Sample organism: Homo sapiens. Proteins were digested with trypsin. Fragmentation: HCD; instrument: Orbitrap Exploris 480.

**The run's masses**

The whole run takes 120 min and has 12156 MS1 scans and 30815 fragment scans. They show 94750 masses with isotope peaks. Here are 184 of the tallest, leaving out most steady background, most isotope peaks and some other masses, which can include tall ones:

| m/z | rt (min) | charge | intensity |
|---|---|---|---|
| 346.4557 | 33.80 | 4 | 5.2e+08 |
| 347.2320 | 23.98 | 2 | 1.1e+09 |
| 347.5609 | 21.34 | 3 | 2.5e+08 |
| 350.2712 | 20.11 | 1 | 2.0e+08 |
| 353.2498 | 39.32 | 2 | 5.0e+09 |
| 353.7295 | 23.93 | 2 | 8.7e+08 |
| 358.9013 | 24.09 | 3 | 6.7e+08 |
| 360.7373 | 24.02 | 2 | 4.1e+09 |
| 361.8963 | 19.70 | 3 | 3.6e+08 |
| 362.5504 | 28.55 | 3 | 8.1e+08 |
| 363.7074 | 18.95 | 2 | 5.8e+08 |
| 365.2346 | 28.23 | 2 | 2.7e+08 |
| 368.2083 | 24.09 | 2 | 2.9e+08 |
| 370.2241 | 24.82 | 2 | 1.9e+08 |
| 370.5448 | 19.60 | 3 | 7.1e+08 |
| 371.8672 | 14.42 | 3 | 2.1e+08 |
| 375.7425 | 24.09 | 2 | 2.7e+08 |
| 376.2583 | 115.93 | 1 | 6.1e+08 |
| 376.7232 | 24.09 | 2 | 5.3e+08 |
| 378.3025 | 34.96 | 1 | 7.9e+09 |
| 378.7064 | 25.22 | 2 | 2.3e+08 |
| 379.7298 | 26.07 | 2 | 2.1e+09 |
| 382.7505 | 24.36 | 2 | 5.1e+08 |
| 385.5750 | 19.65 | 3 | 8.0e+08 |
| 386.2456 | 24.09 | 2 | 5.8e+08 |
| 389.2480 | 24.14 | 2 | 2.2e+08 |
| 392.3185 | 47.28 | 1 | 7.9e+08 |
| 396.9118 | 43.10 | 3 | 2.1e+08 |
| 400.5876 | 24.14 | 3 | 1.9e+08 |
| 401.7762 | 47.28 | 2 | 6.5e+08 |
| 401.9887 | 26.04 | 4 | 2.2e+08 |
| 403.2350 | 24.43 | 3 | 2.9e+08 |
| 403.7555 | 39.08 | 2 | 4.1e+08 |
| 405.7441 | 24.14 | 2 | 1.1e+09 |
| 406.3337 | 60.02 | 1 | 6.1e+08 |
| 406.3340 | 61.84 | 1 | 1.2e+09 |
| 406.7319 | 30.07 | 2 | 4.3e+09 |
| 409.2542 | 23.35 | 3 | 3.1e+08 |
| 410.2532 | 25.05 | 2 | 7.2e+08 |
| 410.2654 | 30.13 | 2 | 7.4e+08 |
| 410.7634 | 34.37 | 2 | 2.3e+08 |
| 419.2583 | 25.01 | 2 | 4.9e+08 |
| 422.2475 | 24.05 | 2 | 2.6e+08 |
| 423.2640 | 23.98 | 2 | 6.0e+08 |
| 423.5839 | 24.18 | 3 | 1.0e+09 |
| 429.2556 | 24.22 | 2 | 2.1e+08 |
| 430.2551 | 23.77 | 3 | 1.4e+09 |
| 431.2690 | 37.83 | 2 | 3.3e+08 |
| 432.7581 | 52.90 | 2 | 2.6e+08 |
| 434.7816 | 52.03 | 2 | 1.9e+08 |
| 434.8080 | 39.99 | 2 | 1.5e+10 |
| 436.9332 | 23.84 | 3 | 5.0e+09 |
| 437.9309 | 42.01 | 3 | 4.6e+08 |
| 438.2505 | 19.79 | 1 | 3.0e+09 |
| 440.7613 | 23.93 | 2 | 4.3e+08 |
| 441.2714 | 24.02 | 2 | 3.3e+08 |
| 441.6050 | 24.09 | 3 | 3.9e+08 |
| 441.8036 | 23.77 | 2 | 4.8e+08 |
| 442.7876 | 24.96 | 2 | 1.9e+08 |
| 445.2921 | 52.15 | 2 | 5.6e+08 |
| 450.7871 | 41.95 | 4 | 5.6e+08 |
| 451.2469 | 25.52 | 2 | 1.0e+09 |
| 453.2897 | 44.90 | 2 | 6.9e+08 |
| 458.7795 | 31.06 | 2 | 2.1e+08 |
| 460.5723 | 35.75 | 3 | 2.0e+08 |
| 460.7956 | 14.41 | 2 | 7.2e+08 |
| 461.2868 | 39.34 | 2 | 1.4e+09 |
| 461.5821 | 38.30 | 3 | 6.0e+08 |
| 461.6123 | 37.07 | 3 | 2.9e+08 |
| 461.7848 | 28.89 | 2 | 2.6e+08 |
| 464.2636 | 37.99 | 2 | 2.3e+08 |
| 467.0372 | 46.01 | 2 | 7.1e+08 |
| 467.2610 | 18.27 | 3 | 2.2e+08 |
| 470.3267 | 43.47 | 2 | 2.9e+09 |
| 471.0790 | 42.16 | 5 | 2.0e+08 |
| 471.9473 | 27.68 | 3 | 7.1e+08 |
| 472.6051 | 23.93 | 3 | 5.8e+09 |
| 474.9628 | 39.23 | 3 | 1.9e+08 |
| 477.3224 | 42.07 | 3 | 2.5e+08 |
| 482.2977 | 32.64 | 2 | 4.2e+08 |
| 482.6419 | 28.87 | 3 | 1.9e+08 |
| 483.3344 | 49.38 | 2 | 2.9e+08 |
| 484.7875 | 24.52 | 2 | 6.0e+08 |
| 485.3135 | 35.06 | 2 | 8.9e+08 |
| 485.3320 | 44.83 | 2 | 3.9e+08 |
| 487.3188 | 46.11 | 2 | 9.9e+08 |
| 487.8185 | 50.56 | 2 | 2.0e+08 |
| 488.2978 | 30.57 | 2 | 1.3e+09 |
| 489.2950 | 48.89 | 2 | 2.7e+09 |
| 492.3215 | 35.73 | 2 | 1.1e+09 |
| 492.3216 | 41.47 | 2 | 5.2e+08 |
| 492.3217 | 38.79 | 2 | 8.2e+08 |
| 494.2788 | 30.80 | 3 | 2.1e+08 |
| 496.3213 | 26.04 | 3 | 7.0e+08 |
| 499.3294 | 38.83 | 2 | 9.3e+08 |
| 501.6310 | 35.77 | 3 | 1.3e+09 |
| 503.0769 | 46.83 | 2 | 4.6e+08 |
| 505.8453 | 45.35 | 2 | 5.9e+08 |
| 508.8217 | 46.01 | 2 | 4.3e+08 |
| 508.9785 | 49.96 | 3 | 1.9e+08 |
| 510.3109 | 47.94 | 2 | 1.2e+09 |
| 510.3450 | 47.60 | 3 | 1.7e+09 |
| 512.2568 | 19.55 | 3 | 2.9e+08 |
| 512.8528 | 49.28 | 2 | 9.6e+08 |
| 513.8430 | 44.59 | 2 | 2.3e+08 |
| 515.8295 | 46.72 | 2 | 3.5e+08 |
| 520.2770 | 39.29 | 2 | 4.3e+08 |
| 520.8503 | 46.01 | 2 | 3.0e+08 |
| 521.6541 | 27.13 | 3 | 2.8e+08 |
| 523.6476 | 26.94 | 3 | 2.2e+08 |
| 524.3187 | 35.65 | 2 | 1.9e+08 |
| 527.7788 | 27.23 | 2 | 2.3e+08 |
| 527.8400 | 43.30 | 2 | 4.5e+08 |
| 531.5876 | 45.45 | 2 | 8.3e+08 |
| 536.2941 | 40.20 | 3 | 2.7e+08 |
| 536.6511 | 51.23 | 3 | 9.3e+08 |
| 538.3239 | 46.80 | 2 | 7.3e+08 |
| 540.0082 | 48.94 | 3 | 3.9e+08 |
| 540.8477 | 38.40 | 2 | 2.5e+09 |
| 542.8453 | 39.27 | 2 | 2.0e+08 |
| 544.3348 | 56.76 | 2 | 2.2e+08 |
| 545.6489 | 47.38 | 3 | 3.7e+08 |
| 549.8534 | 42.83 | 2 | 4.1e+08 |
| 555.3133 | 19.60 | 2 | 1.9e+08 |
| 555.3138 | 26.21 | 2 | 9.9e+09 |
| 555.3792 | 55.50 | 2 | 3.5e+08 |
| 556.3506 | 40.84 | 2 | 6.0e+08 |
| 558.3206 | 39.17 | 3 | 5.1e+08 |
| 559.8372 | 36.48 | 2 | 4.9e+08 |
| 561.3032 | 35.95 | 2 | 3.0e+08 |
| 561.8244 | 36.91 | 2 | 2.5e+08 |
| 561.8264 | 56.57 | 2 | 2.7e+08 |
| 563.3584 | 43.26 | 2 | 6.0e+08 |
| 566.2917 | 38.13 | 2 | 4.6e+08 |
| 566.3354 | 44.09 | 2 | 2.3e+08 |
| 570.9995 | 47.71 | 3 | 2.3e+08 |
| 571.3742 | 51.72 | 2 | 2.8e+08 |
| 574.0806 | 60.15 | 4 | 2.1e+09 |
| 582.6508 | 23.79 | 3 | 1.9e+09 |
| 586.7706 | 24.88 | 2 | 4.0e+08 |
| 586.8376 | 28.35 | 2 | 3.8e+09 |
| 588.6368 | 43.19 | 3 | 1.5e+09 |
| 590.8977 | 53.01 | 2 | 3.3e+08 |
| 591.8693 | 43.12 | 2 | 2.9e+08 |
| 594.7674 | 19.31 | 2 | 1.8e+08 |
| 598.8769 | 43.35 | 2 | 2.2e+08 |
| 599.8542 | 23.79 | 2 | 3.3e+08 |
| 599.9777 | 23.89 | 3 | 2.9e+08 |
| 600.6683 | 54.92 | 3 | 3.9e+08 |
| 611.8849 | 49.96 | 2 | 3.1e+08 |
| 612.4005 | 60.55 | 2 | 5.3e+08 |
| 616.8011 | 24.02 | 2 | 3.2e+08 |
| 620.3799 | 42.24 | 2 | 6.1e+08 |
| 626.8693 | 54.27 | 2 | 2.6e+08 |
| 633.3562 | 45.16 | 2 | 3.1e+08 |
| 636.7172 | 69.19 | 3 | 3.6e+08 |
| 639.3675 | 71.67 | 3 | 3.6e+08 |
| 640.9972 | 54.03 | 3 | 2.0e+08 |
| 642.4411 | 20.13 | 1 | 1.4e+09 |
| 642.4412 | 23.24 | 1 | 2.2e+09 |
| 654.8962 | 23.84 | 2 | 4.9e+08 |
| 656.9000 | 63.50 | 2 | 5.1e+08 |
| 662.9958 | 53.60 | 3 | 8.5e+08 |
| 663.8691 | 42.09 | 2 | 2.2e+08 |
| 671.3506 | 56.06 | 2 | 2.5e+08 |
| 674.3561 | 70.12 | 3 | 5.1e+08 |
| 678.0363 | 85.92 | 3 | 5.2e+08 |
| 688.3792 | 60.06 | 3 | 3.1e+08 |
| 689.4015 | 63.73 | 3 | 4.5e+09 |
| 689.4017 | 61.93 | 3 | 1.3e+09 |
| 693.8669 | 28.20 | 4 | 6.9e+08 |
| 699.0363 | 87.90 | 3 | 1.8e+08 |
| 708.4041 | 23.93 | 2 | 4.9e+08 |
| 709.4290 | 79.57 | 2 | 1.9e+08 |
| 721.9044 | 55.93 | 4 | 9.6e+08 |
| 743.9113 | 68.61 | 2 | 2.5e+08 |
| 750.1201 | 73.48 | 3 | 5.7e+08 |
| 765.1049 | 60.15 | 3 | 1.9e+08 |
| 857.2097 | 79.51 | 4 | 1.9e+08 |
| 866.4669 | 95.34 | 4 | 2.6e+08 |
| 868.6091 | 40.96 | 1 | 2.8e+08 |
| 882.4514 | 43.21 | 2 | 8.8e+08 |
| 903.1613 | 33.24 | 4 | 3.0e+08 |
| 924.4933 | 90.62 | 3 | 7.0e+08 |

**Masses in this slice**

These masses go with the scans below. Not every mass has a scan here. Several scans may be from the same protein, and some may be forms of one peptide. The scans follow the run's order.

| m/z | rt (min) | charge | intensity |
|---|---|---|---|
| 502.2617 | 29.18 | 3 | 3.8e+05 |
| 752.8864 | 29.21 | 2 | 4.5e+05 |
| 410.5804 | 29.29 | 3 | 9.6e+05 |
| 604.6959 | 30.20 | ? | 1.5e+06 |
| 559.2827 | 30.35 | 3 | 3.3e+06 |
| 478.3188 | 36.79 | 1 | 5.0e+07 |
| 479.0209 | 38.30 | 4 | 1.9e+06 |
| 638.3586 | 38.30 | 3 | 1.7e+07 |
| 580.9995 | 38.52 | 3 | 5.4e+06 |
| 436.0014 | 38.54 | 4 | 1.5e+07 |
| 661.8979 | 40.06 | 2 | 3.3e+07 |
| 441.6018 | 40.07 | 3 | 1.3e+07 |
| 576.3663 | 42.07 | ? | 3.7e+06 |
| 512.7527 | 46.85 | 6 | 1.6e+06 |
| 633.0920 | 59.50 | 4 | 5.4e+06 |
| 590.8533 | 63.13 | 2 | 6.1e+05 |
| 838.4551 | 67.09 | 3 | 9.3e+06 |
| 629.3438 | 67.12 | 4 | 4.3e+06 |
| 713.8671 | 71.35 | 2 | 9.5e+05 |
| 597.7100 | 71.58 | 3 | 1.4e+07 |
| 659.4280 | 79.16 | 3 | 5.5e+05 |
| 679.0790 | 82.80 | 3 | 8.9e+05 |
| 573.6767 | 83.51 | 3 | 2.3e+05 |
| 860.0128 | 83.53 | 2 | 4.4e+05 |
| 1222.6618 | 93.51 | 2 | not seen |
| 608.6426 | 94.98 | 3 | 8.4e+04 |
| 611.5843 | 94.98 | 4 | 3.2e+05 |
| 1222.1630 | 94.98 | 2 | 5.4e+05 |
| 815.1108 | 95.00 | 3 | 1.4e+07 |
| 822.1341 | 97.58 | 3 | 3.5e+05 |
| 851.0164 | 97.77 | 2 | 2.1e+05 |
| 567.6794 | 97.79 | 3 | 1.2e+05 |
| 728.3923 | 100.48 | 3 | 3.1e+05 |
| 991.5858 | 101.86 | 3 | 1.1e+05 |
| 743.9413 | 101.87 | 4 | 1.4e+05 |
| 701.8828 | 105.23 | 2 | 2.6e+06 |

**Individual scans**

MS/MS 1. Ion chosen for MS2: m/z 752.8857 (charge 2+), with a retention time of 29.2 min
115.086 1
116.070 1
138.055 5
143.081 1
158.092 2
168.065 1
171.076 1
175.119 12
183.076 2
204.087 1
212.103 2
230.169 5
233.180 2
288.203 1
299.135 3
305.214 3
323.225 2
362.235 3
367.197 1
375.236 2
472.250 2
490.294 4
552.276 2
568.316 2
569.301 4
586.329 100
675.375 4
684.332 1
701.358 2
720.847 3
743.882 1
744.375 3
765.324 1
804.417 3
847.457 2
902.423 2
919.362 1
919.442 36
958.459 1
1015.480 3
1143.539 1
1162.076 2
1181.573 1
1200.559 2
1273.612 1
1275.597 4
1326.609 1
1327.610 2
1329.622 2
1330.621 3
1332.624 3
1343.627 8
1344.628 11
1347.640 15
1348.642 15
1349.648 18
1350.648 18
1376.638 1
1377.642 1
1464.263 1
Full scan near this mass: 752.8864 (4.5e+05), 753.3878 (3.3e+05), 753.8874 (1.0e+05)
Peptide: (+304.21)-GQGQEDPNSLR (prob. 99%)
From: Serine protease HTRA1 (HTRA1, Q92743)
What each peak is: 175.119 y1+, 288.203 y2+, 375.236 y3+, 586.329 y5+, 701.358 y6+, 958.459 y8+, 1015.480 y9+, 1143.539 y10+, 362.235 b1+, 490.294 b2+, 675.375 b4+, 804.417 b5+, 919.442 b6+, 158.092 y1-NH3+, 472.250 y4-NH3+, 568.316 y5-H2O+, 569.301 y5-NH3+, 684.332 y6-NH3+, 902.423 b6-NH3+, 743.882 precursor-H2O++, 744.375 precursor-NH3++, 212.103 internal PN, 299.135 internal PNS, 305.214 cleaved tag

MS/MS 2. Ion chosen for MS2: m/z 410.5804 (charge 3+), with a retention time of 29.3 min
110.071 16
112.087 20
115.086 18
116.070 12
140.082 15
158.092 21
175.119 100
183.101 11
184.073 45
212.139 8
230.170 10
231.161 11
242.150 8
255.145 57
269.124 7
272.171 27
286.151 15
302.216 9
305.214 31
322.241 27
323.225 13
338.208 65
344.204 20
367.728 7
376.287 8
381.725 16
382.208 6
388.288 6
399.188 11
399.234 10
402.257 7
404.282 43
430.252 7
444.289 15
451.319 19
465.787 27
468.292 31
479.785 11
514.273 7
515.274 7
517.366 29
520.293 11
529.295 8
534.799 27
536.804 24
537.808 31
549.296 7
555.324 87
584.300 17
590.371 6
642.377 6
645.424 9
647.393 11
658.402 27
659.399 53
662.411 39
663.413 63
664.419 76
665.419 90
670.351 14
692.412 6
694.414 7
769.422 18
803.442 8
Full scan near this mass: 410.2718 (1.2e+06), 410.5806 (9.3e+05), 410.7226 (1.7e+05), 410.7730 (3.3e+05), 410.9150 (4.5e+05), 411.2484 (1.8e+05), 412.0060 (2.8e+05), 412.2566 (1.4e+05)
Peptide: (+304.21)-RVDSPVPR (prob. 99%)
From: Stromelysin-3 (MMP11, P24347)
What each peak is: 175.119 y1+, 272.171 y2+, 468.292 y4+, 555.324 y5+, 670.351 y6+, 769.422 y7+, 231.161 b1++, 338.208 b3++, 381.725 b4++, 430.252 b5++, 479.785 b6++, 158.092 y1-NH3+, 255.145 y2-NH3+, 399.188 internal VDSP, 112.087 imm R-NH3, 305.214 cleaved tag

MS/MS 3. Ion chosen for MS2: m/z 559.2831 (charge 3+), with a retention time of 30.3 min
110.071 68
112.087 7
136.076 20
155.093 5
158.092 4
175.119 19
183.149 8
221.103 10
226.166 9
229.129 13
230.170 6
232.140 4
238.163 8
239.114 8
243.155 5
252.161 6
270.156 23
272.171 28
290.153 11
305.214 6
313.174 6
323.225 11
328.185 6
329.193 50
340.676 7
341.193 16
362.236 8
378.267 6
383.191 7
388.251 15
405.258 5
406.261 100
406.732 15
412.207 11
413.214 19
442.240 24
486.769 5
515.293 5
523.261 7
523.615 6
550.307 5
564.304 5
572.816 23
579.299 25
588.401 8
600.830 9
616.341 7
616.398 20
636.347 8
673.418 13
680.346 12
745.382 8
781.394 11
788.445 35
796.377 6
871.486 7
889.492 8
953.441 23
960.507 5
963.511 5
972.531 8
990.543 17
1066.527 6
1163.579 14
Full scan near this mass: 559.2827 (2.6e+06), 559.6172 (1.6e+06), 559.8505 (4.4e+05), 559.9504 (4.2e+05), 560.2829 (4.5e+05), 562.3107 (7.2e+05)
Peptide: (+304.21)-TPLGDTTHTC(+57.02)P(+15.99)R (prob. 50%) / (+304.21)-TPLGDTTH(+15.99)TC(+57.02)PR (prob. 10%) / other (prob. 40%)
Same sequence; the site is what is uncertain.
From: Immunoglobulin heavy constant gamma 3 (IGHG3, P01860), if the peptide is right
What each peak is (first sequence): 175.119 y1+, 406.261 b1+, 616.398 b3+, 673.418 b4+, 788.445 b5+, 889.492 b6+, 990.543 b7+, 564.304 b8++, 158.092 y1-NH3+, 270.156 y2-H2O+, 136.076 y2-NH3++, 871.486 b6-H2O+, 972.531 b7-H2O+, 378.267 a1+, 588.401 a3+, 383.191 internal PLGD, 110.071 imm H, 112.087 imm R-NH3, 305.214 cleaved tag

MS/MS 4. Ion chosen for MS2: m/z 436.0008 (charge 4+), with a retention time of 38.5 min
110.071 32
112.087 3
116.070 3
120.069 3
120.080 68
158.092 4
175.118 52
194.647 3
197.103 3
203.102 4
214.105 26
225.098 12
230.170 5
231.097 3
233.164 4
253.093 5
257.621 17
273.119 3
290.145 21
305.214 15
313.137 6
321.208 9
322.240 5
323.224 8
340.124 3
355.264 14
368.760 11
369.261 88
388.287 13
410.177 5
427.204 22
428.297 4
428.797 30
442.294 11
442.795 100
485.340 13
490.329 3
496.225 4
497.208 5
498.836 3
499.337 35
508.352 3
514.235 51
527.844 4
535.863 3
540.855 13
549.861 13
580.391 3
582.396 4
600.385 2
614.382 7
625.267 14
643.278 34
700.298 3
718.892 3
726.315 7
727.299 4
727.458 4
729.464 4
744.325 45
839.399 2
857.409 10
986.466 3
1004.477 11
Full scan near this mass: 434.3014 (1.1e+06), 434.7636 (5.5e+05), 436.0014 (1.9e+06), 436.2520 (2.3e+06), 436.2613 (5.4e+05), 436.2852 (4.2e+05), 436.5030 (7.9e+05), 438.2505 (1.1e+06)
Peptide: (+304.21)-K(+304.21)FLTESHDR (prob. 99%)
From: Serine protease HTRA1 (HTRA1, Q92743)
What each peak is: 175.118 y1+, 290.145 y2+, 427.204 y3+, 214.105 y3++, 514.235 y4+, 257.621 y4++, 643.278 y5+, 744.325 y6+, 857.409 y7+, 1004.477 y8+, 369.261 b1++, 442.795 b2++, 499.337 b3++, 549.861 b4++, 614.382 b5++, 158.092 y1-NH3+, 273.119 y2-NH3+, 410.177 y3-NH3+, 496.225 y4-H2O+, 497.208 y4-NH3+, 625.267 y5-H2O+, 313.137 y5-H2O++, 726.315 y6-H2O+, 727.299 y6-NH3+, 839.399 y7-H2O+, 986.466 y8-H2O+, 490.329 b3-H2O++, 540.855 b4-H2O++, 197.103 internal SH-CO, 203.102 internal TE-CO, 225.098 internal SH, 231.097 internal TE, 253.093 internal HD, 340.124 internal SHD, 110.071 imm H, 112.087 imm R-NH3, 120.080 imm F, 305.214 cleaved tag

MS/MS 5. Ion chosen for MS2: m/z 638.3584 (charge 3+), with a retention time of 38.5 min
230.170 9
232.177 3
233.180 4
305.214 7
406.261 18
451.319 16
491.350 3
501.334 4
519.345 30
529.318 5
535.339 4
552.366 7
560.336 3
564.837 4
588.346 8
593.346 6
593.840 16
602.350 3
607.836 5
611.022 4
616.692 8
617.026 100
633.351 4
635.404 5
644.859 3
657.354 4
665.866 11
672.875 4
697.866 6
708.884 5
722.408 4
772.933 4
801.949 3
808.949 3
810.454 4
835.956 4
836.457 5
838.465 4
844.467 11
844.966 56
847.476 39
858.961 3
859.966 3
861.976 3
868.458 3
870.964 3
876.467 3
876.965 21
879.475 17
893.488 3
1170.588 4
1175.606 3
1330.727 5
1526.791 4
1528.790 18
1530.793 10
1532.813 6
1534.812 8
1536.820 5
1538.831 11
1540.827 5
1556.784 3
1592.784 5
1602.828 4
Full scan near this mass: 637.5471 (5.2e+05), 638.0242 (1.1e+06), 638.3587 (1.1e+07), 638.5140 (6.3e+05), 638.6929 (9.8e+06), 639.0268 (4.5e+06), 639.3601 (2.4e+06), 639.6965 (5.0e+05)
Peptide: (+304.21)-TLPPSREEM(+15.99)TK(+304.21) (prob. 98%)
From: Immunoglobulin heavy constant gamma 3 (IGHG3, P01860) (or a close relative)
What each peak is: 451.319 y1+, 552.366 y2+, 697.866 y9++, 406.261 b1+, 519.345 b2+, 607.836 b8++, 535.339 y2-NH3+, 635.404 y3-CH4SO+, 893.488 y5-CH4SO+, 1330.727 y9-CH4SO+, 665.866 y9-CH4SO++, 501.334 b2-H2O+, 491.350 a2+, 617.026 precursor-CH4SO+++, 305.214 cleaved tag

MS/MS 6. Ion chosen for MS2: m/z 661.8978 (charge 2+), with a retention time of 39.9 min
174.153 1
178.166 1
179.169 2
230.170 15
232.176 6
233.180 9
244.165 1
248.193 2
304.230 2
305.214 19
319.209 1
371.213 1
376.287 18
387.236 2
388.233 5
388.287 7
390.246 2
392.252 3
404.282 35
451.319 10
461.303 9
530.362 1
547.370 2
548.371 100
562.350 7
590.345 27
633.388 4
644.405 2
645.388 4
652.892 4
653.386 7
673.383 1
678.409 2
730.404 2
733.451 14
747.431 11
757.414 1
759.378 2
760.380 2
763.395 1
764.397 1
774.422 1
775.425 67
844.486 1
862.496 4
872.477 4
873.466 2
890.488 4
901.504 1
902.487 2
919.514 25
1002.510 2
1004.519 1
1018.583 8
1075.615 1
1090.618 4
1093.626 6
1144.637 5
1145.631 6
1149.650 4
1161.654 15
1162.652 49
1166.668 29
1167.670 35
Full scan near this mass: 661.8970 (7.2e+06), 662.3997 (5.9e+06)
Peptide: (+304.21)-VGEANPK(+304.21) (prob. 99%)
From: Carbonic anhydrase 1 (CA1, P00915)
What each peak is: 451.319 y1+, 548.371 y2+, 733.451 y4+, 862.496 y5+, 919.514 y6+, 404.282 b1+, 461.303 b2+, 590.345 b3+, 775.425 b5+, 872.477 b6+, 530.362 y2-H2O+, 644.405 y3-H2O+, 645.388 y3-NH3+, 844.486 y5-H2O+, 901.504 y6-H2O+, 902.487 y6-NH3+, 757.414 b5-H2O+, 376.287 a1+, 562.350 a3+, 747.431 a5+, 652.892 precursor-H2O++, 653.386 precursor-NH3++, 305.214 cleaved tag

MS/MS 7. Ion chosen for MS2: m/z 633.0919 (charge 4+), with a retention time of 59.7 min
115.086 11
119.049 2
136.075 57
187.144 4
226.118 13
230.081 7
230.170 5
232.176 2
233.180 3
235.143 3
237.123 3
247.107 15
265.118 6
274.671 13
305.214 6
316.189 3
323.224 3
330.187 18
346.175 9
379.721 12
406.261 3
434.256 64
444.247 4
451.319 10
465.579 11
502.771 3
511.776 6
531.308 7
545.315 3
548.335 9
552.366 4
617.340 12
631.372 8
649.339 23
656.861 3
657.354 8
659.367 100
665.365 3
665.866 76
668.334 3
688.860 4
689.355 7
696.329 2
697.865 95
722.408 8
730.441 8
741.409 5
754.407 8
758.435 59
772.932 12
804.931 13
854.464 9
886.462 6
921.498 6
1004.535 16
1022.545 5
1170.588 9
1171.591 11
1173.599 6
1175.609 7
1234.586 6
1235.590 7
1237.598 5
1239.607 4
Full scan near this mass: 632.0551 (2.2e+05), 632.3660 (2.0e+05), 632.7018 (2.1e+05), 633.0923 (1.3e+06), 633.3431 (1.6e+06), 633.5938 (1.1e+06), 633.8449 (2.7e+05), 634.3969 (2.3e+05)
Compared with scan 5, this peptide measures about 616.29 Da heavier. Recurring here: that scan's y1+, y2+ and y9++. Moved by the same mass: scan 5's b1+ to 1022.545 (b6+ here).
Peptide: (+304.21)-EPQVYTLPPSREEM(+15.99)TK(+304.21) (prob. 99%)
From: Immunoglobulin heavy constant gamma 3 (IGHG3, P01860) (or a close relative)
What each peak is: 451.319 y1+, 552.366 y2+, 649.339 y8++, 697.865 y9++, 465.579 y9+++, 754.407 y10++, 804.931 y11++, 886.462 y12++, 434.256 b1+, 531.308 b2+, 659.367 b3+, 758.435 b4+, 921.498 b5+, 1022.545 b6+, 617.340 y8-CH4SO++, 665.866 y9-CH4SO++, 688.860 y9-H2O++, 689.355 y9-NH3++, 722.408 y10-CH4SO++, 772.932 y11-CH4SO++, 854.464 y12-CH4SO++, 741.409 b4-NH3+, 1004.535 b6-H2O+, 406.261 a1+, 631.372 a3+, 730.441 a4+, 226.118 internal PQ, 237.123 internal YT-CO, 247.107 internal YT-H2O, 265.118 internal YT, 696.329 internal PPSREE, 136.075 imm Y, 305.214 cleaved tag

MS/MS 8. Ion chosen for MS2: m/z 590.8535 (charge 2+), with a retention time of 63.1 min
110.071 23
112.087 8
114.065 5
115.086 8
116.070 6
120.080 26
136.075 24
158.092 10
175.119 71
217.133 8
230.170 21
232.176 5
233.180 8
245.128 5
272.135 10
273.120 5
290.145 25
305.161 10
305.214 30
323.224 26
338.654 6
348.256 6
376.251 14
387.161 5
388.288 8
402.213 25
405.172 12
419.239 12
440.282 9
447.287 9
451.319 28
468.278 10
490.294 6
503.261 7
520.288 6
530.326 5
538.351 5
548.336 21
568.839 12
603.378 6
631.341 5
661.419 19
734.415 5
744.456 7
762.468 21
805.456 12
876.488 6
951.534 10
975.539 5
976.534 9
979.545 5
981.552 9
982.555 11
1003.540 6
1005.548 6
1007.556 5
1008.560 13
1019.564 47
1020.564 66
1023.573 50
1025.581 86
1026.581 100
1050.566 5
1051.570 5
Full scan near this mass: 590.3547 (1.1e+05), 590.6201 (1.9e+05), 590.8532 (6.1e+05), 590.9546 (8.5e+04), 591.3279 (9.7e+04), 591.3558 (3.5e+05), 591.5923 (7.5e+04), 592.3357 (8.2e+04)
Peptide: (+304.21)-AATITPFR (prob. 99%)
From: NAD(P) transhydrogenase, mitochondrial (NNT, Q13423)
What each peak is: 175.119 y1+, 419.239 y3+, 520.288 y4+, 734.415 y6+, 805.456 y7+, 376.251 b1+, 447.287 b2+, 548.336 b3+, 661.419 b4+, 762.468 b5+, 158.092 y1-NH3+, 305.161 y2-NH3+, 402.213 y3-NH3+, 503.261 y4-NH3+, 530.326 b3-H2O+, 744.456 b5-H2O+, 348.256 a1+, 112.087 imm R-NH3, 120.080 imm F, 305.214 cleaved tag

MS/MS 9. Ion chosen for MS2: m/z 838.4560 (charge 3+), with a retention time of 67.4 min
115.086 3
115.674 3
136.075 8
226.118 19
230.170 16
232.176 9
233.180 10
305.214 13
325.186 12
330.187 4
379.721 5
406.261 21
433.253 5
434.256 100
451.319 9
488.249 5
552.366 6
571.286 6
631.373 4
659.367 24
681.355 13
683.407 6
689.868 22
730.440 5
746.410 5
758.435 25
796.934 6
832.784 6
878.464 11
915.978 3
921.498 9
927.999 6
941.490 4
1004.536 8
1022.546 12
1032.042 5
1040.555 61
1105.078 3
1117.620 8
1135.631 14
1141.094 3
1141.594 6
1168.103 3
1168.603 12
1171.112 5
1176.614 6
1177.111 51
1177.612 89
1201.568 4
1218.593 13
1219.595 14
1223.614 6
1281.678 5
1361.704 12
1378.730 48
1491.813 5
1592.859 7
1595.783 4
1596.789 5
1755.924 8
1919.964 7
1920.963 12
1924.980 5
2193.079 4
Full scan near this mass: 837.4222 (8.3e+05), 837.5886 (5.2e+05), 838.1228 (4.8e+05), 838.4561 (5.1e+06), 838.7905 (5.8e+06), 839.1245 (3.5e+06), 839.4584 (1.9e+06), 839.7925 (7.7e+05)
Compared with scan 7, this peptide measures about 15.99 Da lighter. Shared peaks include that scan's b1+, b3+, b4+, b5+, b6+, y1+ and y2+. Shifted by that mass, divided by the ion's charge: scan 7's y9++ to 689.868, y10++ to 746.410, y11++ to 796.934, y12++ to 878.464.
Peptide: (+304.21)-EPQVYTLPPSREEMTK(+304.21) (prob. 99%)
From: Immunoglobulin heavy constant gamma 3 (IGHG3, P01860) (or a close relative)
What each peak is: 451.319 y1+, 552.366 y2+, 683.407 y3+, 941.490 y5+, 1281.678 y8+, 1378.730 y9+, 689.868 y9++, 1491.813 y10+, 746.410 y10++, 1592.859 y11+, 796.934 y11++, 1755.924 y12+, 878.464 y12++, 927.999 y13++, 1040.555 y15++, 434.256 b1+, 659.367 b3+, 758.435 b4+, 921.498 b5+, 1022.546 b6+, 1135.631 b7+, 915.978 b13++, 1361.704 y9-NH3+, 681.355 y9-NH3++, 1004.536 b6-H2O+, 1117.620 b7-H2O+, 406.261 a1+, 631.373 a3+, 730.440 a4+, 832.784 precursor-NH3+++, 226.118 internal PQ, 325.186 internal PQV, 488.249 internal PQVY, 136.075 imm Y, 305.214 cleaved tag

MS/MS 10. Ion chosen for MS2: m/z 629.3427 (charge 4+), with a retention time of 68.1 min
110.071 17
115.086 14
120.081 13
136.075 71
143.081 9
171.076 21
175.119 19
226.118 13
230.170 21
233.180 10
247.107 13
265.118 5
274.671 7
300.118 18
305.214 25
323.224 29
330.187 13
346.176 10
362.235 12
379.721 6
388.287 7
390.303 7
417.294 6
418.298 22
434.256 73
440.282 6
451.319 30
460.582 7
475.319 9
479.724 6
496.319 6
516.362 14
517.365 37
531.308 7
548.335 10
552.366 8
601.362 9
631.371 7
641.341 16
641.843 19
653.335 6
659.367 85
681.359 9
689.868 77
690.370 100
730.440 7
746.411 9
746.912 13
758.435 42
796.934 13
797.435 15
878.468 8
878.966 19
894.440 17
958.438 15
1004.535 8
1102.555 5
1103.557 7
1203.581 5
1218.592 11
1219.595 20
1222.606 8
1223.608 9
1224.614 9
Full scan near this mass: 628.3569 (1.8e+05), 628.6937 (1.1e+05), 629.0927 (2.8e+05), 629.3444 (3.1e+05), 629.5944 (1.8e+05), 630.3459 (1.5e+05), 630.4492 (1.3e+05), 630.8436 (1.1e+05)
Peptide: (+304.21)-EPQVYTLPPSREEMTK(+304.21) selected as M+1 (prob. 99%)
From: Immunoglobulin heavy constant gamma 3 (IGHG3, P01860) (or a close relative)
What each peak is: 451.319 y1+, 552.366 y2+, 641.341 y8++, 689.868 y9++, 746.411 y10++, 796.934 y11++, 878.468 y12++, 434.256 b1+, 531.308 b2+, 659.367 b3+, 758.435 b4+, 681.359 y9-NH3++, 1004.535 b6-H2O+, 631.371 a3+, 730.440 a4+, 136.075 imm Y, 305.214 cleaved tag, 641.843 y8++ 13C, 690.370 y9++ 13C, 746.912 y10++ 13C, 797.435 y11++ 13C, 878.966 y12++ 13C

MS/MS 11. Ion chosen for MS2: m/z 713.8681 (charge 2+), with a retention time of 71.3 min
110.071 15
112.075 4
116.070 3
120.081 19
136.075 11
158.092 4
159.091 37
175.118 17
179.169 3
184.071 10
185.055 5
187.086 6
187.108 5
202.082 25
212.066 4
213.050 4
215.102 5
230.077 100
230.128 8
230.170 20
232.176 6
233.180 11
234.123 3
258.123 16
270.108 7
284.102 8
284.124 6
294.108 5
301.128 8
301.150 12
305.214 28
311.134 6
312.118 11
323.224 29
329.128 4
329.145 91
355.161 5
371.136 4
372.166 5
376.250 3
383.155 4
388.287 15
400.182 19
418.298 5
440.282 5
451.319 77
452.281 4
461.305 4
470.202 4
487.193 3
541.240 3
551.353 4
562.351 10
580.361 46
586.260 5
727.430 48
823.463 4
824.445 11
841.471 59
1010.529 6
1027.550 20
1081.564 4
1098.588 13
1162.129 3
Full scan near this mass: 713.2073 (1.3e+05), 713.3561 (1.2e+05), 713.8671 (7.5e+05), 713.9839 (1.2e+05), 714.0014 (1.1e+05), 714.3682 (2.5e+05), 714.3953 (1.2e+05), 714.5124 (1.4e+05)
Peptide: NDVAWNFEK(+304.21) (prob. 99%)
From: Glutathione peroxidase 1 (GPX1, P07203)
What each peak is: 451.319 y1+, 580.361 y2+, 727.430 y3+, 841.471 y4+, 1027.550 y5+, 1098.588 y6+, 230.077 b2+, 329.145 b3+, 400.182 b4+, 586.260 b5+, 562.351 y2-H2O+, 823.463 y4-H2O+, 824.445 y4-NH3+, 1010.529 y5-NH3+, 1081.564 y6-NH3+, 212.066 b2-H2O+, 213.050 b2-NH3+, 311.134 b3-H2O+, 312.118 b3-NH3+, 383.155 b4-NH3+, 202.082 a2+, 301.150 a3+, 187.108 internal DV-CO, 215.102 internal DV, 230.128 internal AW-CO, 258.123 internal AW, 301.128 internal WN, 372.166 internal AWN, 120.081 imm F, 159.091 imm W, 305.214 cleaved tag

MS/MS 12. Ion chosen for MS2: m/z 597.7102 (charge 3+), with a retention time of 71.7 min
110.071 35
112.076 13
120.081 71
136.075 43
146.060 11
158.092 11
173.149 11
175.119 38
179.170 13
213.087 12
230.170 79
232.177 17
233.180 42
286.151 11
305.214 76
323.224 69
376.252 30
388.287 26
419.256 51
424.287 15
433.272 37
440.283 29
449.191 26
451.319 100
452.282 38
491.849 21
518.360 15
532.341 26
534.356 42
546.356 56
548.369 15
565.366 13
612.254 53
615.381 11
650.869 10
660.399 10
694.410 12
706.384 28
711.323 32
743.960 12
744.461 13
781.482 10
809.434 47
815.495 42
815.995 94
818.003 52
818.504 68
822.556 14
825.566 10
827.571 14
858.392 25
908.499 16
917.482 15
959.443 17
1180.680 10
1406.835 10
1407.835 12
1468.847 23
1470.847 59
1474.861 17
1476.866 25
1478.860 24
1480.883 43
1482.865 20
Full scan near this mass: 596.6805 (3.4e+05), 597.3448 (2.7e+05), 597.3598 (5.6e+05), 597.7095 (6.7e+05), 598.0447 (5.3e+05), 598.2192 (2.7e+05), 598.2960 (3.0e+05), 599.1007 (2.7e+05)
Peptide: (+304.21)-FLEDVK(+304.21)K(+304.21) (prob. 98%)
From: Alpha-1-antitrypsin (SERPINA1, P01009)
What each peak is: 451.319 y1+, 491.849 y3++, 452.282 b1+, 565.366 b2+, 694.410 b3+, 809.434 b4+, 908.499 b5+, 424.287 a1+, 120.081 imm F, 305.214 cleaved tag

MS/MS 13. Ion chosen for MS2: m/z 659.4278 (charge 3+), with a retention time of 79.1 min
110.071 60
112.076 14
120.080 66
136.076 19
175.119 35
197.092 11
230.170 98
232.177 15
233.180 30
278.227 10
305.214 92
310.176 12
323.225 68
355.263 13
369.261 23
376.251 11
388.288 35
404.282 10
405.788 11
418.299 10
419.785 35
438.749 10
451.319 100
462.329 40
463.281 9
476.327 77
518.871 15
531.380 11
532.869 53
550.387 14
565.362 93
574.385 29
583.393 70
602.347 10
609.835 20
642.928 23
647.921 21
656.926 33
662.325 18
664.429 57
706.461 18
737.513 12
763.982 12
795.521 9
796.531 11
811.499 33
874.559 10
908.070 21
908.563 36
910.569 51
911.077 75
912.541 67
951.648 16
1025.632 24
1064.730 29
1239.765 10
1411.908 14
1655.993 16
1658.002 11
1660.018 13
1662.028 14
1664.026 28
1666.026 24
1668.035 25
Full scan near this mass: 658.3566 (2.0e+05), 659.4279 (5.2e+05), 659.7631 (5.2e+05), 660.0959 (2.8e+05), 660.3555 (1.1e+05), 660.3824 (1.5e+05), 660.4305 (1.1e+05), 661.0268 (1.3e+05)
Peptide: (+304.21)-K(+304.21)TLITFVNK(+304.21) (prob. 99%)
From: Alpha-parvin (PARVA, Q9NVD7)
What each peak is: 451.319 y1+, 565.362 y2+, 664.429 y3+, 811.499 y4+, 912.541 y5+, 1025.632 y6+, 1239.765 y8+, 737.513 b1+, 369.261 b1++, 419.785 b2++, 951.648 b3+, 476.327 b3++, 1064.730 b4+, 532.869 b4++, 583.393 b5++, 656.926 b6++, 1411.908 b7+, 706.461 b7++, 574.385 b5-H2O++, 647.921 b6-H2O++, 120.080 imm F, 305.214 cleaved tag

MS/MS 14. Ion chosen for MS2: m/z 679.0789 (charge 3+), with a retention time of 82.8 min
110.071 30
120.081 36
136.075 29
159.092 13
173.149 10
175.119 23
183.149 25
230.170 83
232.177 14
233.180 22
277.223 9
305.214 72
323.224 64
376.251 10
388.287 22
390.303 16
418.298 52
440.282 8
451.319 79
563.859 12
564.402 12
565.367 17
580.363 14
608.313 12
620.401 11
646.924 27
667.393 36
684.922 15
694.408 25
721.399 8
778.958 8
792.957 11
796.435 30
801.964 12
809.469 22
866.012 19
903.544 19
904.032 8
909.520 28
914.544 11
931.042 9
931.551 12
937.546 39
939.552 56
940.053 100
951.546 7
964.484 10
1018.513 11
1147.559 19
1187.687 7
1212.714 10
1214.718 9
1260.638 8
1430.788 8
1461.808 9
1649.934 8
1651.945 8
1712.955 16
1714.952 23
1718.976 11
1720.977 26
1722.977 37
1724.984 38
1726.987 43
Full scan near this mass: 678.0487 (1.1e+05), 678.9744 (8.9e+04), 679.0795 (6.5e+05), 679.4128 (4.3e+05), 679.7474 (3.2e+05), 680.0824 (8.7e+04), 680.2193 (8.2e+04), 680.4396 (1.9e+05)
Peptide: (+304.21)-LFEK(+304.21)LESEK(+304.21) (prob. 99%)
From: Alpha-parvin (PARVA, Q9NVD7)
What each peak is: 451.319 y1+, 580.363 y2+, 667.393 y3+, 796.435 y4+, 909.520 y5+, 809.469 y8++, 418.298 b1+, 565.367 b2+, 694.408 b3+, 563.859 b4++, 620.401 b5++, 684.922 b6++, 792.957 b8++, 390.303 a1+, 120.081 imm F, 305.214 cleaved tag

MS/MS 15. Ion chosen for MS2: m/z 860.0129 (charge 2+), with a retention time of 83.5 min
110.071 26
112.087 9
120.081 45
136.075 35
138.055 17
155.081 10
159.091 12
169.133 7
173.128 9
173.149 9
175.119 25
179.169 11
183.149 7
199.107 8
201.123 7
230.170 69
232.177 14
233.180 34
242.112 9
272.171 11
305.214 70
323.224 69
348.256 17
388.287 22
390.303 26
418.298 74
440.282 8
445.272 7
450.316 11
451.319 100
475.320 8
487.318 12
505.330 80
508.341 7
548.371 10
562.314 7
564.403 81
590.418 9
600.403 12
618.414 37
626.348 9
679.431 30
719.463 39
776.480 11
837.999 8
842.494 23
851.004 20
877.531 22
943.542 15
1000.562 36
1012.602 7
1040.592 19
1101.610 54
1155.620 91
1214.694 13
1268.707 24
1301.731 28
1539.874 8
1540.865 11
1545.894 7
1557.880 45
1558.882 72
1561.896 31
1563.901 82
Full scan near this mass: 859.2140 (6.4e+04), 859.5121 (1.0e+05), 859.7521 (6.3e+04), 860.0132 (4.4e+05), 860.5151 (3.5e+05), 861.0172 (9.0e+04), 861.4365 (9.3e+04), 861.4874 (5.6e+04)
Peptide: (+304.21)-LSITGTYDLK(+304.21) (prob. 99%)
From: Alpha-1-antitrypsin (SERPINA1, P01009)
What each peak is: 451.319 y1+, 564.403 y2+, 679.431 y3+, 842.494 y4+, 943.542 y5+, 1000.562 y6+, 1101.610 y7+, 1214.694 y8+, 1301.731 y9+, 418.298 b1+, 505.330 b2+, 618.414 b3+, 719.463 b4+, 776.480 b5+, 877.531 b6+, 1040.592 b7+, 1155.620 b8+, 1268.707 b9+, 487.318 b2-H2O+, 600.403 b3-H2O+, 390.303 a1+, 590.418 a3+, 1012.602 a7+, 851.004 precursor-H2O++, 173.128 internal SI-CO, 201.123 internal SI, 136.075 imm Y, 305.214 cleaved tag

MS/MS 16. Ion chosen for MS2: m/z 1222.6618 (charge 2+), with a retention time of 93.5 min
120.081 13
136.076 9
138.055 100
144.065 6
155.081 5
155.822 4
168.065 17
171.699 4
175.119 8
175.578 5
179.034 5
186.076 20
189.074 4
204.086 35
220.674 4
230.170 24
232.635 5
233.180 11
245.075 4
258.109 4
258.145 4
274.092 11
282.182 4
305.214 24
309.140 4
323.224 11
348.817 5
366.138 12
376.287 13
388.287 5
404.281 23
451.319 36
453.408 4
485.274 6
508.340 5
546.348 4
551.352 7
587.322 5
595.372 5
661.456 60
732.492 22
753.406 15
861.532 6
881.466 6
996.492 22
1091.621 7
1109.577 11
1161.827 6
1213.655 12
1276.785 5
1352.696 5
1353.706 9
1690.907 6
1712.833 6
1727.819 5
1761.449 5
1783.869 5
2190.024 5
Peptide: (+304.21)-VFSN(+0.98)GADLSGVTEEAPLK(+304.21) selected as M+1 (prob. 85%) / other (prob. 15%)
From: Alpha-1-antitrypsin (SERPINA1, P01009)
What each peak is: 451.319 y1+, 661.456 y3+, 732.492 y4+, 861.532 y5+, 1091.621 y7+, 1690.907 y14+, 404.281 b1+, 551.352 b2+, 753.406 b4+, 881.466 b6+, 996.492 b7+, 1109.577 b8+, 1352.696 b11+, 376.287 a1+, 1213.655 precursor-NH3++, 258.145 internal LSG, 282.182 internal APL, 120.081 imm F, 305.214 cleaved tag, 1353.706 b11+ 13C

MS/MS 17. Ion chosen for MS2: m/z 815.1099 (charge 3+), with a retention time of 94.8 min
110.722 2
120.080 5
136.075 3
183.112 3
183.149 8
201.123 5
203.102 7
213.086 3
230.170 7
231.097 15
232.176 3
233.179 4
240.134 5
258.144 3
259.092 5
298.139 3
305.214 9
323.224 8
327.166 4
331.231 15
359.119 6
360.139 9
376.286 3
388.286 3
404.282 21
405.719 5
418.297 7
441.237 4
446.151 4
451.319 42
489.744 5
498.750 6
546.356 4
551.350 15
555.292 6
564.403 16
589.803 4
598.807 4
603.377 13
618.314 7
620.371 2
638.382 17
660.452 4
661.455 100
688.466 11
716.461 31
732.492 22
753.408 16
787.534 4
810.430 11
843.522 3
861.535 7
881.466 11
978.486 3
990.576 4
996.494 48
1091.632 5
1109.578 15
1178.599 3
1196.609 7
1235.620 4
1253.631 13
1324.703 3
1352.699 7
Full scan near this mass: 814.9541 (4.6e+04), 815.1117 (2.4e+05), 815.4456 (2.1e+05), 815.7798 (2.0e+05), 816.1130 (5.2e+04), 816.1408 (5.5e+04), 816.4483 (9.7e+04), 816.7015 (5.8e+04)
Peptide: (+304.21)-VFSN(+0.98)GADLSGVTEEAPLK(+304.21) (prob. 99%)
From: Alpha-1-antitrypsin (SERPINA1, P01009)
What each peak is: 451.319 y1+, 564.403 y2+, 661.455 y3+, 331.231 y3++, 732.492 y4+, 861.535 y5+, 990.576 y6+, 1091.632 y7+, 404.282 b1+, 551.350 b2+, 638.382 b3+, 753.408 b4+, 810.430 b5+, 881.466 b6+, 996.494 b7+, 1109.578 b8+, 1196.609 b9+, 1253.631 b10+, 1352.699 b11+, 843.522 y5-H2O+, 620.371 b3-H2O+, 978.486 b7-H2O+, 1178.599 b9-H2O+, 1235.620 b10-H2O+, 376.286 a1+, 1324.703 a11+, 183.112 internal LS-H2O, 201.123 internal LS, 203.102 internal TE-CO, 213.086 internal TE-H2O, 231.097 internal TE, 240.134 internal LSG-H2O, 258.144 internal LSG, 259.092 internal EE, 298.139 internal EAP, 359.119 internal N(+0.98)GAD, 360.139 internal TEE, 120.080 imm F, 305.214 cleaved tag

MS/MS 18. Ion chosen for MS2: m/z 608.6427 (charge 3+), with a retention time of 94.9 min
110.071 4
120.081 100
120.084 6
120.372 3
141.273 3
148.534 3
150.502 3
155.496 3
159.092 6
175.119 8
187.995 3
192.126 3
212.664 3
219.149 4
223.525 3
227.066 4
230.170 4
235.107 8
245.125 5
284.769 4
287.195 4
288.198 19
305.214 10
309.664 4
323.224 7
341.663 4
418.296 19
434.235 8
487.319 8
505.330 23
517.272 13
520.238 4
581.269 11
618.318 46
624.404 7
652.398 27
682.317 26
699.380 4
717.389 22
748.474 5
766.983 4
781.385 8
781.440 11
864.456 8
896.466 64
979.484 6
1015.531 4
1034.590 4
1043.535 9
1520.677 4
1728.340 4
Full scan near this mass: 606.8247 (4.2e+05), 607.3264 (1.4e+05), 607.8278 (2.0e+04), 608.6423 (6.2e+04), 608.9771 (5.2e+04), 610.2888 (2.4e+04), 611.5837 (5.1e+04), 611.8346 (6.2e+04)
Peptide: (+304.21)-LSFEDFVTM(+15.99)TASR (prob. 99%)
From: Peflin (PEF1, Q9UBV8)
What each peak is: 175.119 y1+, 434.235 y4+, 581.269 y5+, 682.317 y6+, 341.663 y6++, 781.385 y7+, 418.296 b1+, 505.330 b2+, 652.398 b3+, 781.440 b4+, 896.466 b5+, 1043.535 b6+, 245.125 y2-NH3+, 517.272 y5-CH4SO+, 618.318 y6-CH4SO+, 309.664 y6-CH4SO++, 717.389 y7-CH4SO+, 864.456 y8-CH4SO+, 979.484 y9-CH4SO+, 487.319 b2-H2O+, 624.404 a3+, 235.107 internal SF, 120.081 imm F, 305.214 cleaved tag

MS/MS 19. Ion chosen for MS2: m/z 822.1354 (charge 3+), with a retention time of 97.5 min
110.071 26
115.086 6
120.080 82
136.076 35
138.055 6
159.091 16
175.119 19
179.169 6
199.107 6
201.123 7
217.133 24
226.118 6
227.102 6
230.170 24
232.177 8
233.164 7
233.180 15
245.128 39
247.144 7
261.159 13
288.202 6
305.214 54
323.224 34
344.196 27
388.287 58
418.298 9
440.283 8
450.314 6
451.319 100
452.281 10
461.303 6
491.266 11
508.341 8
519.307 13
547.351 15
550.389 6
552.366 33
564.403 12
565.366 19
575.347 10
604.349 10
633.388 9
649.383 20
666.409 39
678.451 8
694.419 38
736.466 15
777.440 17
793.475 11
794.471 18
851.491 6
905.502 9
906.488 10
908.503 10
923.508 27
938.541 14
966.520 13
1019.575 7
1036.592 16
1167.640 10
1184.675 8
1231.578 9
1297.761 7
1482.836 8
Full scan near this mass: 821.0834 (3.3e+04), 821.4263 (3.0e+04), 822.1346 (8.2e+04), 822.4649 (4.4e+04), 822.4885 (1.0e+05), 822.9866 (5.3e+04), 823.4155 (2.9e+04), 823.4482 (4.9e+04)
Peptide: FNK(+304.21)PFVFLMIEQNTK(+304.21) (prob. 99%)
From: Alpha-1-antitrypsin (SERPINA1, P01009)
What each peak is: 451.319 y1+, 552.366 y2+, 666.409 y3+, 794.471 y4+, 923.508 y5+, 1036.592 y6+, 1167.640 y7+, 694.419 b3+, 938.541 b5+, 519.307 b6++, 1184.675 b7+, 1297.761 b8+, 649.383 b8++, 777.440 y4-NH3+, 905.502 y5-H2O+, 906.488 y5-NH3+, 1019.575 y6-NH3+, 217.133 internal PF-CO, 233.164 internal FL-CO, 245.128 internal PF, 247.144 internal FV, 261.159 internal FL, 344.196 internal PFV, 491.266 internal PFVF, 547.351 internal NK(+304.21), 604.349 internal PFVFL, 120.080 imm F, 305.214 cleaved tag

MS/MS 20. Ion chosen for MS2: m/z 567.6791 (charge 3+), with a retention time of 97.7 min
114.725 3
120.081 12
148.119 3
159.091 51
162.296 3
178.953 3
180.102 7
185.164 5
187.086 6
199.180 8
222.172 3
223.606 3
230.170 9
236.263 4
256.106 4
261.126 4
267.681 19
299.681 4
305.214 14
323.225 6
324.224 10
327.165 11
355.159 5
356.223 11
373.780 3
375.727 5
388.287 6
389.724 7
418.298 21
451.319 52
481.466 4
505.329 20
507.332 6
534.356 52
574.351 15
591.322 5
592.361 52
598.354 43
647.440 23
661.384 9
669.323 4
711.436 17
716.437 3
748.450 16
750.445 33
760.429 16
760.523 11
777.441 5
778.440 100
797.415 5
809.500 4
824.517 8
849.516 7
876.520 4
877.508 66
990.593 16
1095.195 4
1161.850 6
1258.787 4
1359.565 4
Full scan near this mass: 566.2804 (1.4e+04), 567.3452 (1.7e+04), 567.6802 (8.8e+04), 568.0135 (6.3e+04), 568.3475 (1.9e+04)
Peptide: (+304.21)-LSSWVLLM(+15.99)K(+304.21) (prob. 99%)
From: Alpha-1-antitrypsin (SERPINA1, P01009)
What each peak is: 451.319 y1+, 598.354 y2+, 299.681 y2++, 711.436 y3+, 356.223 y3++, 824.517 y4+, 418.298 b1+, 505.329 b2+, 592.361 b3+, 778.440 b4+, 877.508 b5+, 990.593 b6+, 534.356 y2-CH4SO+, 267.681 y2-CH4SO++, 647.440 y3-CH4SO+, 324.224 y3-CH4SO++, 760.523 y4-CH4SO+, 574.351 b3-H2O+, 760.429 b4-H2O+, 750.445 a4+, 849.516 a5+, 261.126 internal LM(+15.99), 159.091 imm W, 305.214 cleaved tag

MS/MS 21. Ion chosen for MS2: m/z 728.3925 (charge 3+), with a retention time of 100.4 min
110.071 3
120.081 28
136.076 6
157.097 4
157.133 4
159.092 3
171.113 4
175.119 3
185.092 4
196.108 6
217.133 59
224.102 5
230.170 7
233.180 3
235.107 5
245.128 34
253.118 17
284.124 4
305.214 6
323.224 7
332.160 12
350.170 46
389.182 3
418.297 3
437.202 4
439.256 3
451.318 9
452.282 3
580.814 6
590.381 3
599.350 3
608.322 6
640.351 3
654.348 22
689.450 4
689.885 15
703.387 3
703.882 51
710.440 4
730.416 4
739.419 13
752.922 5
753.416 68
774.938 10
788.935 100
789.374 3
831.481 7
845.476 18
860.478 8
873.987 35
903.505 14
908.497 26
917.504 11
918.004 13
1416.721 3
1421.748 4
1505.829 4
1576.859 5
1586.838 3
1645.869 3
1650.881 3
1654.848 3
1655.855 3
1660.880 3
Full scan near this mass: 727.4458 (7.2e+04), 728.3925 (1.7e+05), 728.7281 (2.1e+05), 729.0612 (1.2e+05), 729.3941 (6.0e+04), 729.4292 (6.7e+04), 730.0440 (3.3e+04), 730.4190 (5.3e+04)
Peptide: (+304.21)-SSELRPGEFVVAIGSPFS (prob. 99%)
From: Serine protease HTRA1 (HTRA1, Q92743)
What each peak is: 253.118 y2+, 350.170 y3+, 437.202 y4+, 608.322 b3+, 439.256 b5++, 580.814 b8++, 654.348 b9++, 703.882 b10++, 1505.829 b11+, 753.416 b11++, 1576.859 b12+, 788.935 b12++, 845.476 b13++, 873.987 b14++, 917.504 b15++, 235.107 y2-H2O+, 332.160 y3-H2O+, 703.387 b4-H2O+, 860.478 b5-NH3+, 908.497 b15-H2O++, 157.097 internal SP-CO, 171.113 internal VA, 185.092 internal SP, 217.133 internal PF-CO, 245.128 internal PF, 284.124 internal PGE, 389.182 internal GSPF, 120.081 imm F, 305.214 cleaved tag, 918.004 b15++ 13C

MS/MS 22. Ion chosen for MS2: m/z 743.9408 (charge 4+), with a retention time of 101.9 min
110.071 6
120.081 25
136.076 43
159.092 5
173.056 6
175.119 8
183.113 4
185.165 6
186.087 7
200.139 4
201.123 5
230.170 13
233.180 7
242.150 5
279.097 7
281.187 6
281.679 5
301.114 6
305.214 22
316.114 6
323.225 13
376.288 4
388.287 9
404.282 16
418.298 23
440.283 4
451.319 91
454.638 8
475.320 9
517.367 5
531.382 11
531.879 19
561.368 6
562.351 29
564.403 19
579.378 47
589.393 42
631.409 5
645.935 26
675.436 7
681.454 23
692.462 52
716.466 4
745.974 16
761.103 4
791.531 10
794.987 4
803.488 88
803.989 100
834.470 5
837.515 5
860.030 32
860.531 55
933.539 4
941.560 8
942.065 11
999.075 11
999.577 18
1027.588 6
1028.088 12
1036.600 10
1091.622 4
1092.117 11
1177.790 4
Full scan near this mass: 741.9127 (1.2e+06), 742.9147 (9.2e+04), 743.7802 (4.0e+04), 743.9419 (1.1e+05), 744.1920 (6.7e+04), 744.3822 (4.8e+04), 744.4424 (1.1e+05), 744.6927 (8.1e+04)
Peptide: (+304.21)-IIVK(+304.21)DLAEDLYDGQVLQK(+304.21) (prob. 99%)
From: Alpha-parvin (PARVA, Q9NVD7)
What each peak is: 451.319 y1+, 579.378 y2+, 692.462 y3+, 791.531 y4+, 418.298 b1+, 531.382 b2+, 531.879 b4++, 589.393 b5++, 645.935 b6++, 681.454 b7++, 745.974 b8++, 803.488 b9++, 860.030 b10++, 941.560 b11++, 999.075 b12++, 1027.588 b13++, 561.368 y2-H2O+, 562.351 y2-NH3+, 281.679 y2-NH3++, 675.436 y3-NH3+, 173.056 internal DG, 186.087 internal GQ, 242.150 internal LQ, 279.097 internal YD, 301.114 internal DGQ, 316.114 internal AED, 136.076 imm Y, 305.214 cleaved tag, 803.989 b9++ 13C, 860.531 b10++ 13C, 942.065 b11++ 13C, 999.577 b12++ 13C, 1028.088 b13++ 13C

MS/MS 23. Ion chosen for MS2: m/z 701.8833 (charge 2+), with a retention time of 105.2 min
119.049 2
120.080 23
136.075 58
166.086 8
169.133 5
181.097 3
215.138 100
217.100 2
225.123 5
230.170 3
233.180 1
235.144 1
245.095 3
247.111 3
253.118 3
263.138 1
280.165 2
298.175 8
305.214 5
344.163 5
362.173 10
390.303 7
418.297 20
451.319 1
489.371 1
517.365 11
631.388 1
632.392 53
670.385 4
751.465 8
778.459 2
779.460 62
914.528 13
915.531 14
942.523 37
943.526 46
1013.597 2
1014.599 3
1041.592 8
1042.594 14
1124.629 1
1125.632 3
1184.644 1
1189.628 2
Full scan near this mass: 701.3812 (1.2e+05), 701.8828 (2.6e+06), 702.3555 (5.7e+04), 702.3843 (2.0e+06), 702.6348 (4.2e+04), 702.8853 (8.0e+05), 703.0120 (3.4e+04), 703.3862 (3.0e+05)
Peptide: (+304.21)-LVDFYVM(+15.99)PV (prob. 99%)
From: Carboxypeptidase B2 (CPB2, Q96IY4)
What each peak is: 215.138 y2+, 362.173 y3+, 418.297 b1+, 517.365 b2+, 632.392 b3+, 779.460 b4+, 942.523 b5+, 1041.592 b6+, 298.175 y3-CH4SO+, 344.163 y3-H2O+, 1124.629 b7-CH4SO+, 390.303 a1+, 489.371 a2+, 751.465 a4+, 914.528 a5+, 1013.597 a6+, 217.100 internal M(+15.99)P-CO, 235.144 internal YV-CO, 245.095 internal M(+15.99)P, 247.111 internal VM(+15.99), 263.138 internal YV, 120.080 imm F, 136.075 imm Y, 305.214 cleaved tag, 915.531 a5+ 13C, 1014.599 a6+ 13C

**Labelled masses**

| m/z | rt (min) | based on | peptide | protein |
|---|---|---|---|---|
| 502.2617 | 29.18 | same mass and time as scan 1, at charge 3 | (+304.21)-GQGQEDPNSLR | HTRA1 |
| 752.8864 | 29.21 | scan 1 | (+304.21)-GQGQEDPNSLR | HTRA1 |
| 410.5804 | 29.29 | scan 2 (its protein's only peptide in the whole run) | (+304.21)-RVDSPVPR | MMP11 (rests on one peptide) |
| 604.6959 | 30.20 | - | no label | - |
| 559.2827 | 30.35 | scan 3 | (+304.21)-TPLGDTTHTC(+57.02)P(+15.99)R (only a guess) | IGHG3, if the peptide is right |
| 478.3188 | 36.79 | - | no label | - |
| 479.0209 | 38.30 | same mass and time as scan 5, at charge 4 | (+304.21)-TLPPSREEM(+15.99)TK(+304.21) | IGHG3 (or a close relative) |
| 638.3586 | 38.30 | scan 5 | (+304.21)-TLPPSREEM(+15.99)TK(+304.21) | IGHG3 (or a close relative) |
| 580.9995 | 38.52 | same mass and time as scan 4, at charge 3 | (+304.21)-K(+304.21)FLTESHDR | HTRA1 |
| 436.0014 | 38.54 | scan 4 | (+304.21)-K(+304.21)FLTESHDR | HTRA1 |
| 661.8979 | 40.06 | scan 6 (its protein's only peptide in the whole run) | (+304.21)-VGEANPK(+304.21) | CA1 (rests on one peptide) |
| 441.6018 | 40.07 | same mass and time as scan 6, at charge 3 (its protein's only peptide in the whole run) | (+304.21)-VGEANPK(+304.21) | CA1 (rests on one peptide) |
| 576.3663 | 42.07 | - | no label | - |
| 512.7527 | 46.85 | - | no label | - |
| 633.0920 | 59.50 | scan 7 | (+304.21)-EPQVYTLPPSREEM(+15.99)TK(+304.21) | IGHG3 (or a close relative) |
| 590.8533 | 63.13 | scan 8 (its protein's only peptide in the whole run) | (+304.21)-AATITPFR | NNT (rests on one peptide) |
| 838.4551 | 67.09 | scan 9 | (+304.21)-EPQVYTLPPSREEMTK(+304.21) | IGHG3 (or a close relative) |
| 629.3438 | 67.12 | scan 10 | (+304.21)-EPQVYTLPPSREEMTK(+304.21) selected as M+1 | IGHG3 (or a close relative) |
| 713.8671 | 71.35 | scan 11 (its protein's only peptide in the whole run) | NDVAWNFEK(+304.21) | GPX1 (rests on one peptide) |
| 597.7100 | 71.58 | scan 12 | (+304.21)-FLEDVK(+304.21)K(+304.21) | SERPINA1 |
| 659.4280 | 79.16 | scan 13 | (+304.21)-K(+304.21)TLITFVNK(+304.21) | PARVA |
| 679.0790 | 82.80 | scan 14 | (+304.21)-LFEK(+304.21)LESEK(+304.21) | PARVA |
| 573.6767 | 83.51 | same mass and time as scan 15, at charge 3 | (+304.21)-LSITGTYDLK(+304.21) | SERPINA1 |
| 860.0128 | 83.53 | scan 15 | (+304.21)-LSITGTYDLK(+304.21) | SERPINA1 |
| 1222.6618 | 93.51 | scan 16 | (+304.21)-VFSN(+0.98)GADLSGVTEEAPLK(+304.21) selected as M+1 | SERPINA1 |
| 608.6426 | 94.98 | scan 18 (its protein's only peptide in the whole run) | (+304.21)-LSFEDFVTM(+15.99)TASR | PEF1 (rests on one peptide) |
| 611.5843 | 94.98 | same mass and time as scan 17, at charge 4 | (+304.21)-VFSN(+0.98)GADLSGVTEEAPLK(+304.21) | SERPINA1 |
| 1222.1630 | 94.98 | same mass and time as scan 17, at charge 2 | (+304.21)-VFSN(+0.98)GADLSGVTEEAPLK(+304.21) | SERPINA1 |
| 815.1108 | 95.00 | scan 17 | (+304.21)-VFSN(+0.98)GADLSGVTEEAPLK(+304.21) | SERPINA1 |
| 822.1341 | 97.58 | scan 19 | FNK(+304.21)PFVFLMIEQNTK(+304.21) | SERPINA1 |
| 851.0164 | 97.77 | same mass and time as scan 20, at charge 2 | (+304.21)-LSSWVLLM(+15.99)K(+304.21) | SERPINA1 |
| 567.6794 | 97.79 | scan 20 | (+304.21)-LSSWVLLM(+15.99)K(+304.21) | SERPINA1 |
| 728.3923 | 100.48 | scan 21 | (+304.21)-SSELRPGEFVVAIGSPFS | HTRA1 |
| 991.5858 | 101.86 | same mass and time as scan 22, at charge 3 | (+304.21)-IIVK(+304.21)DLAEDLYDGQVLQK(+304.21) | PARVA |
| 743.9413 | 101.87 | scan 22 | (+304.21)-IIVK(+304.21)DLAEDLYDGQVLQK(+304.21) | PARVA |
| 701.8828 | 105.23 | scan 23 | (+304.21)-LVDFYVM(+15.99)PV | CPB2 |

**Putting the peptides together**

- Scans 1, 4 and 21: 3 peptides of Serine protease HTRA1 (HTRA1, Q92743). These scans cover residues 156-166, 270-287 and 362-370 of its 480 residues.
- Scans 5, 7, 9 and 10: 2 peptides of Immunoglobulin heavy constant gamma 3 (IGHG3, P01860). These scans cover residues 275-290 of its 446 residues. Each could also come from a close relative. Scan 3 may belong here too.
- Scans 12, 15, 16, 17, 19 and 20: 5 peptides of Alpha-1-antitrypsin (SERPINA1, P01009). These scans cover residues 154-160, 259-267, 315-324, 335-352 and 390-404 of its 418 residues.
- Scans 13, 14 and 22: 3 peptides of Alpha-parvin (PARVA, Q9NVD7). These scans cover residues 114-140 and 266-274 of its 372 residues.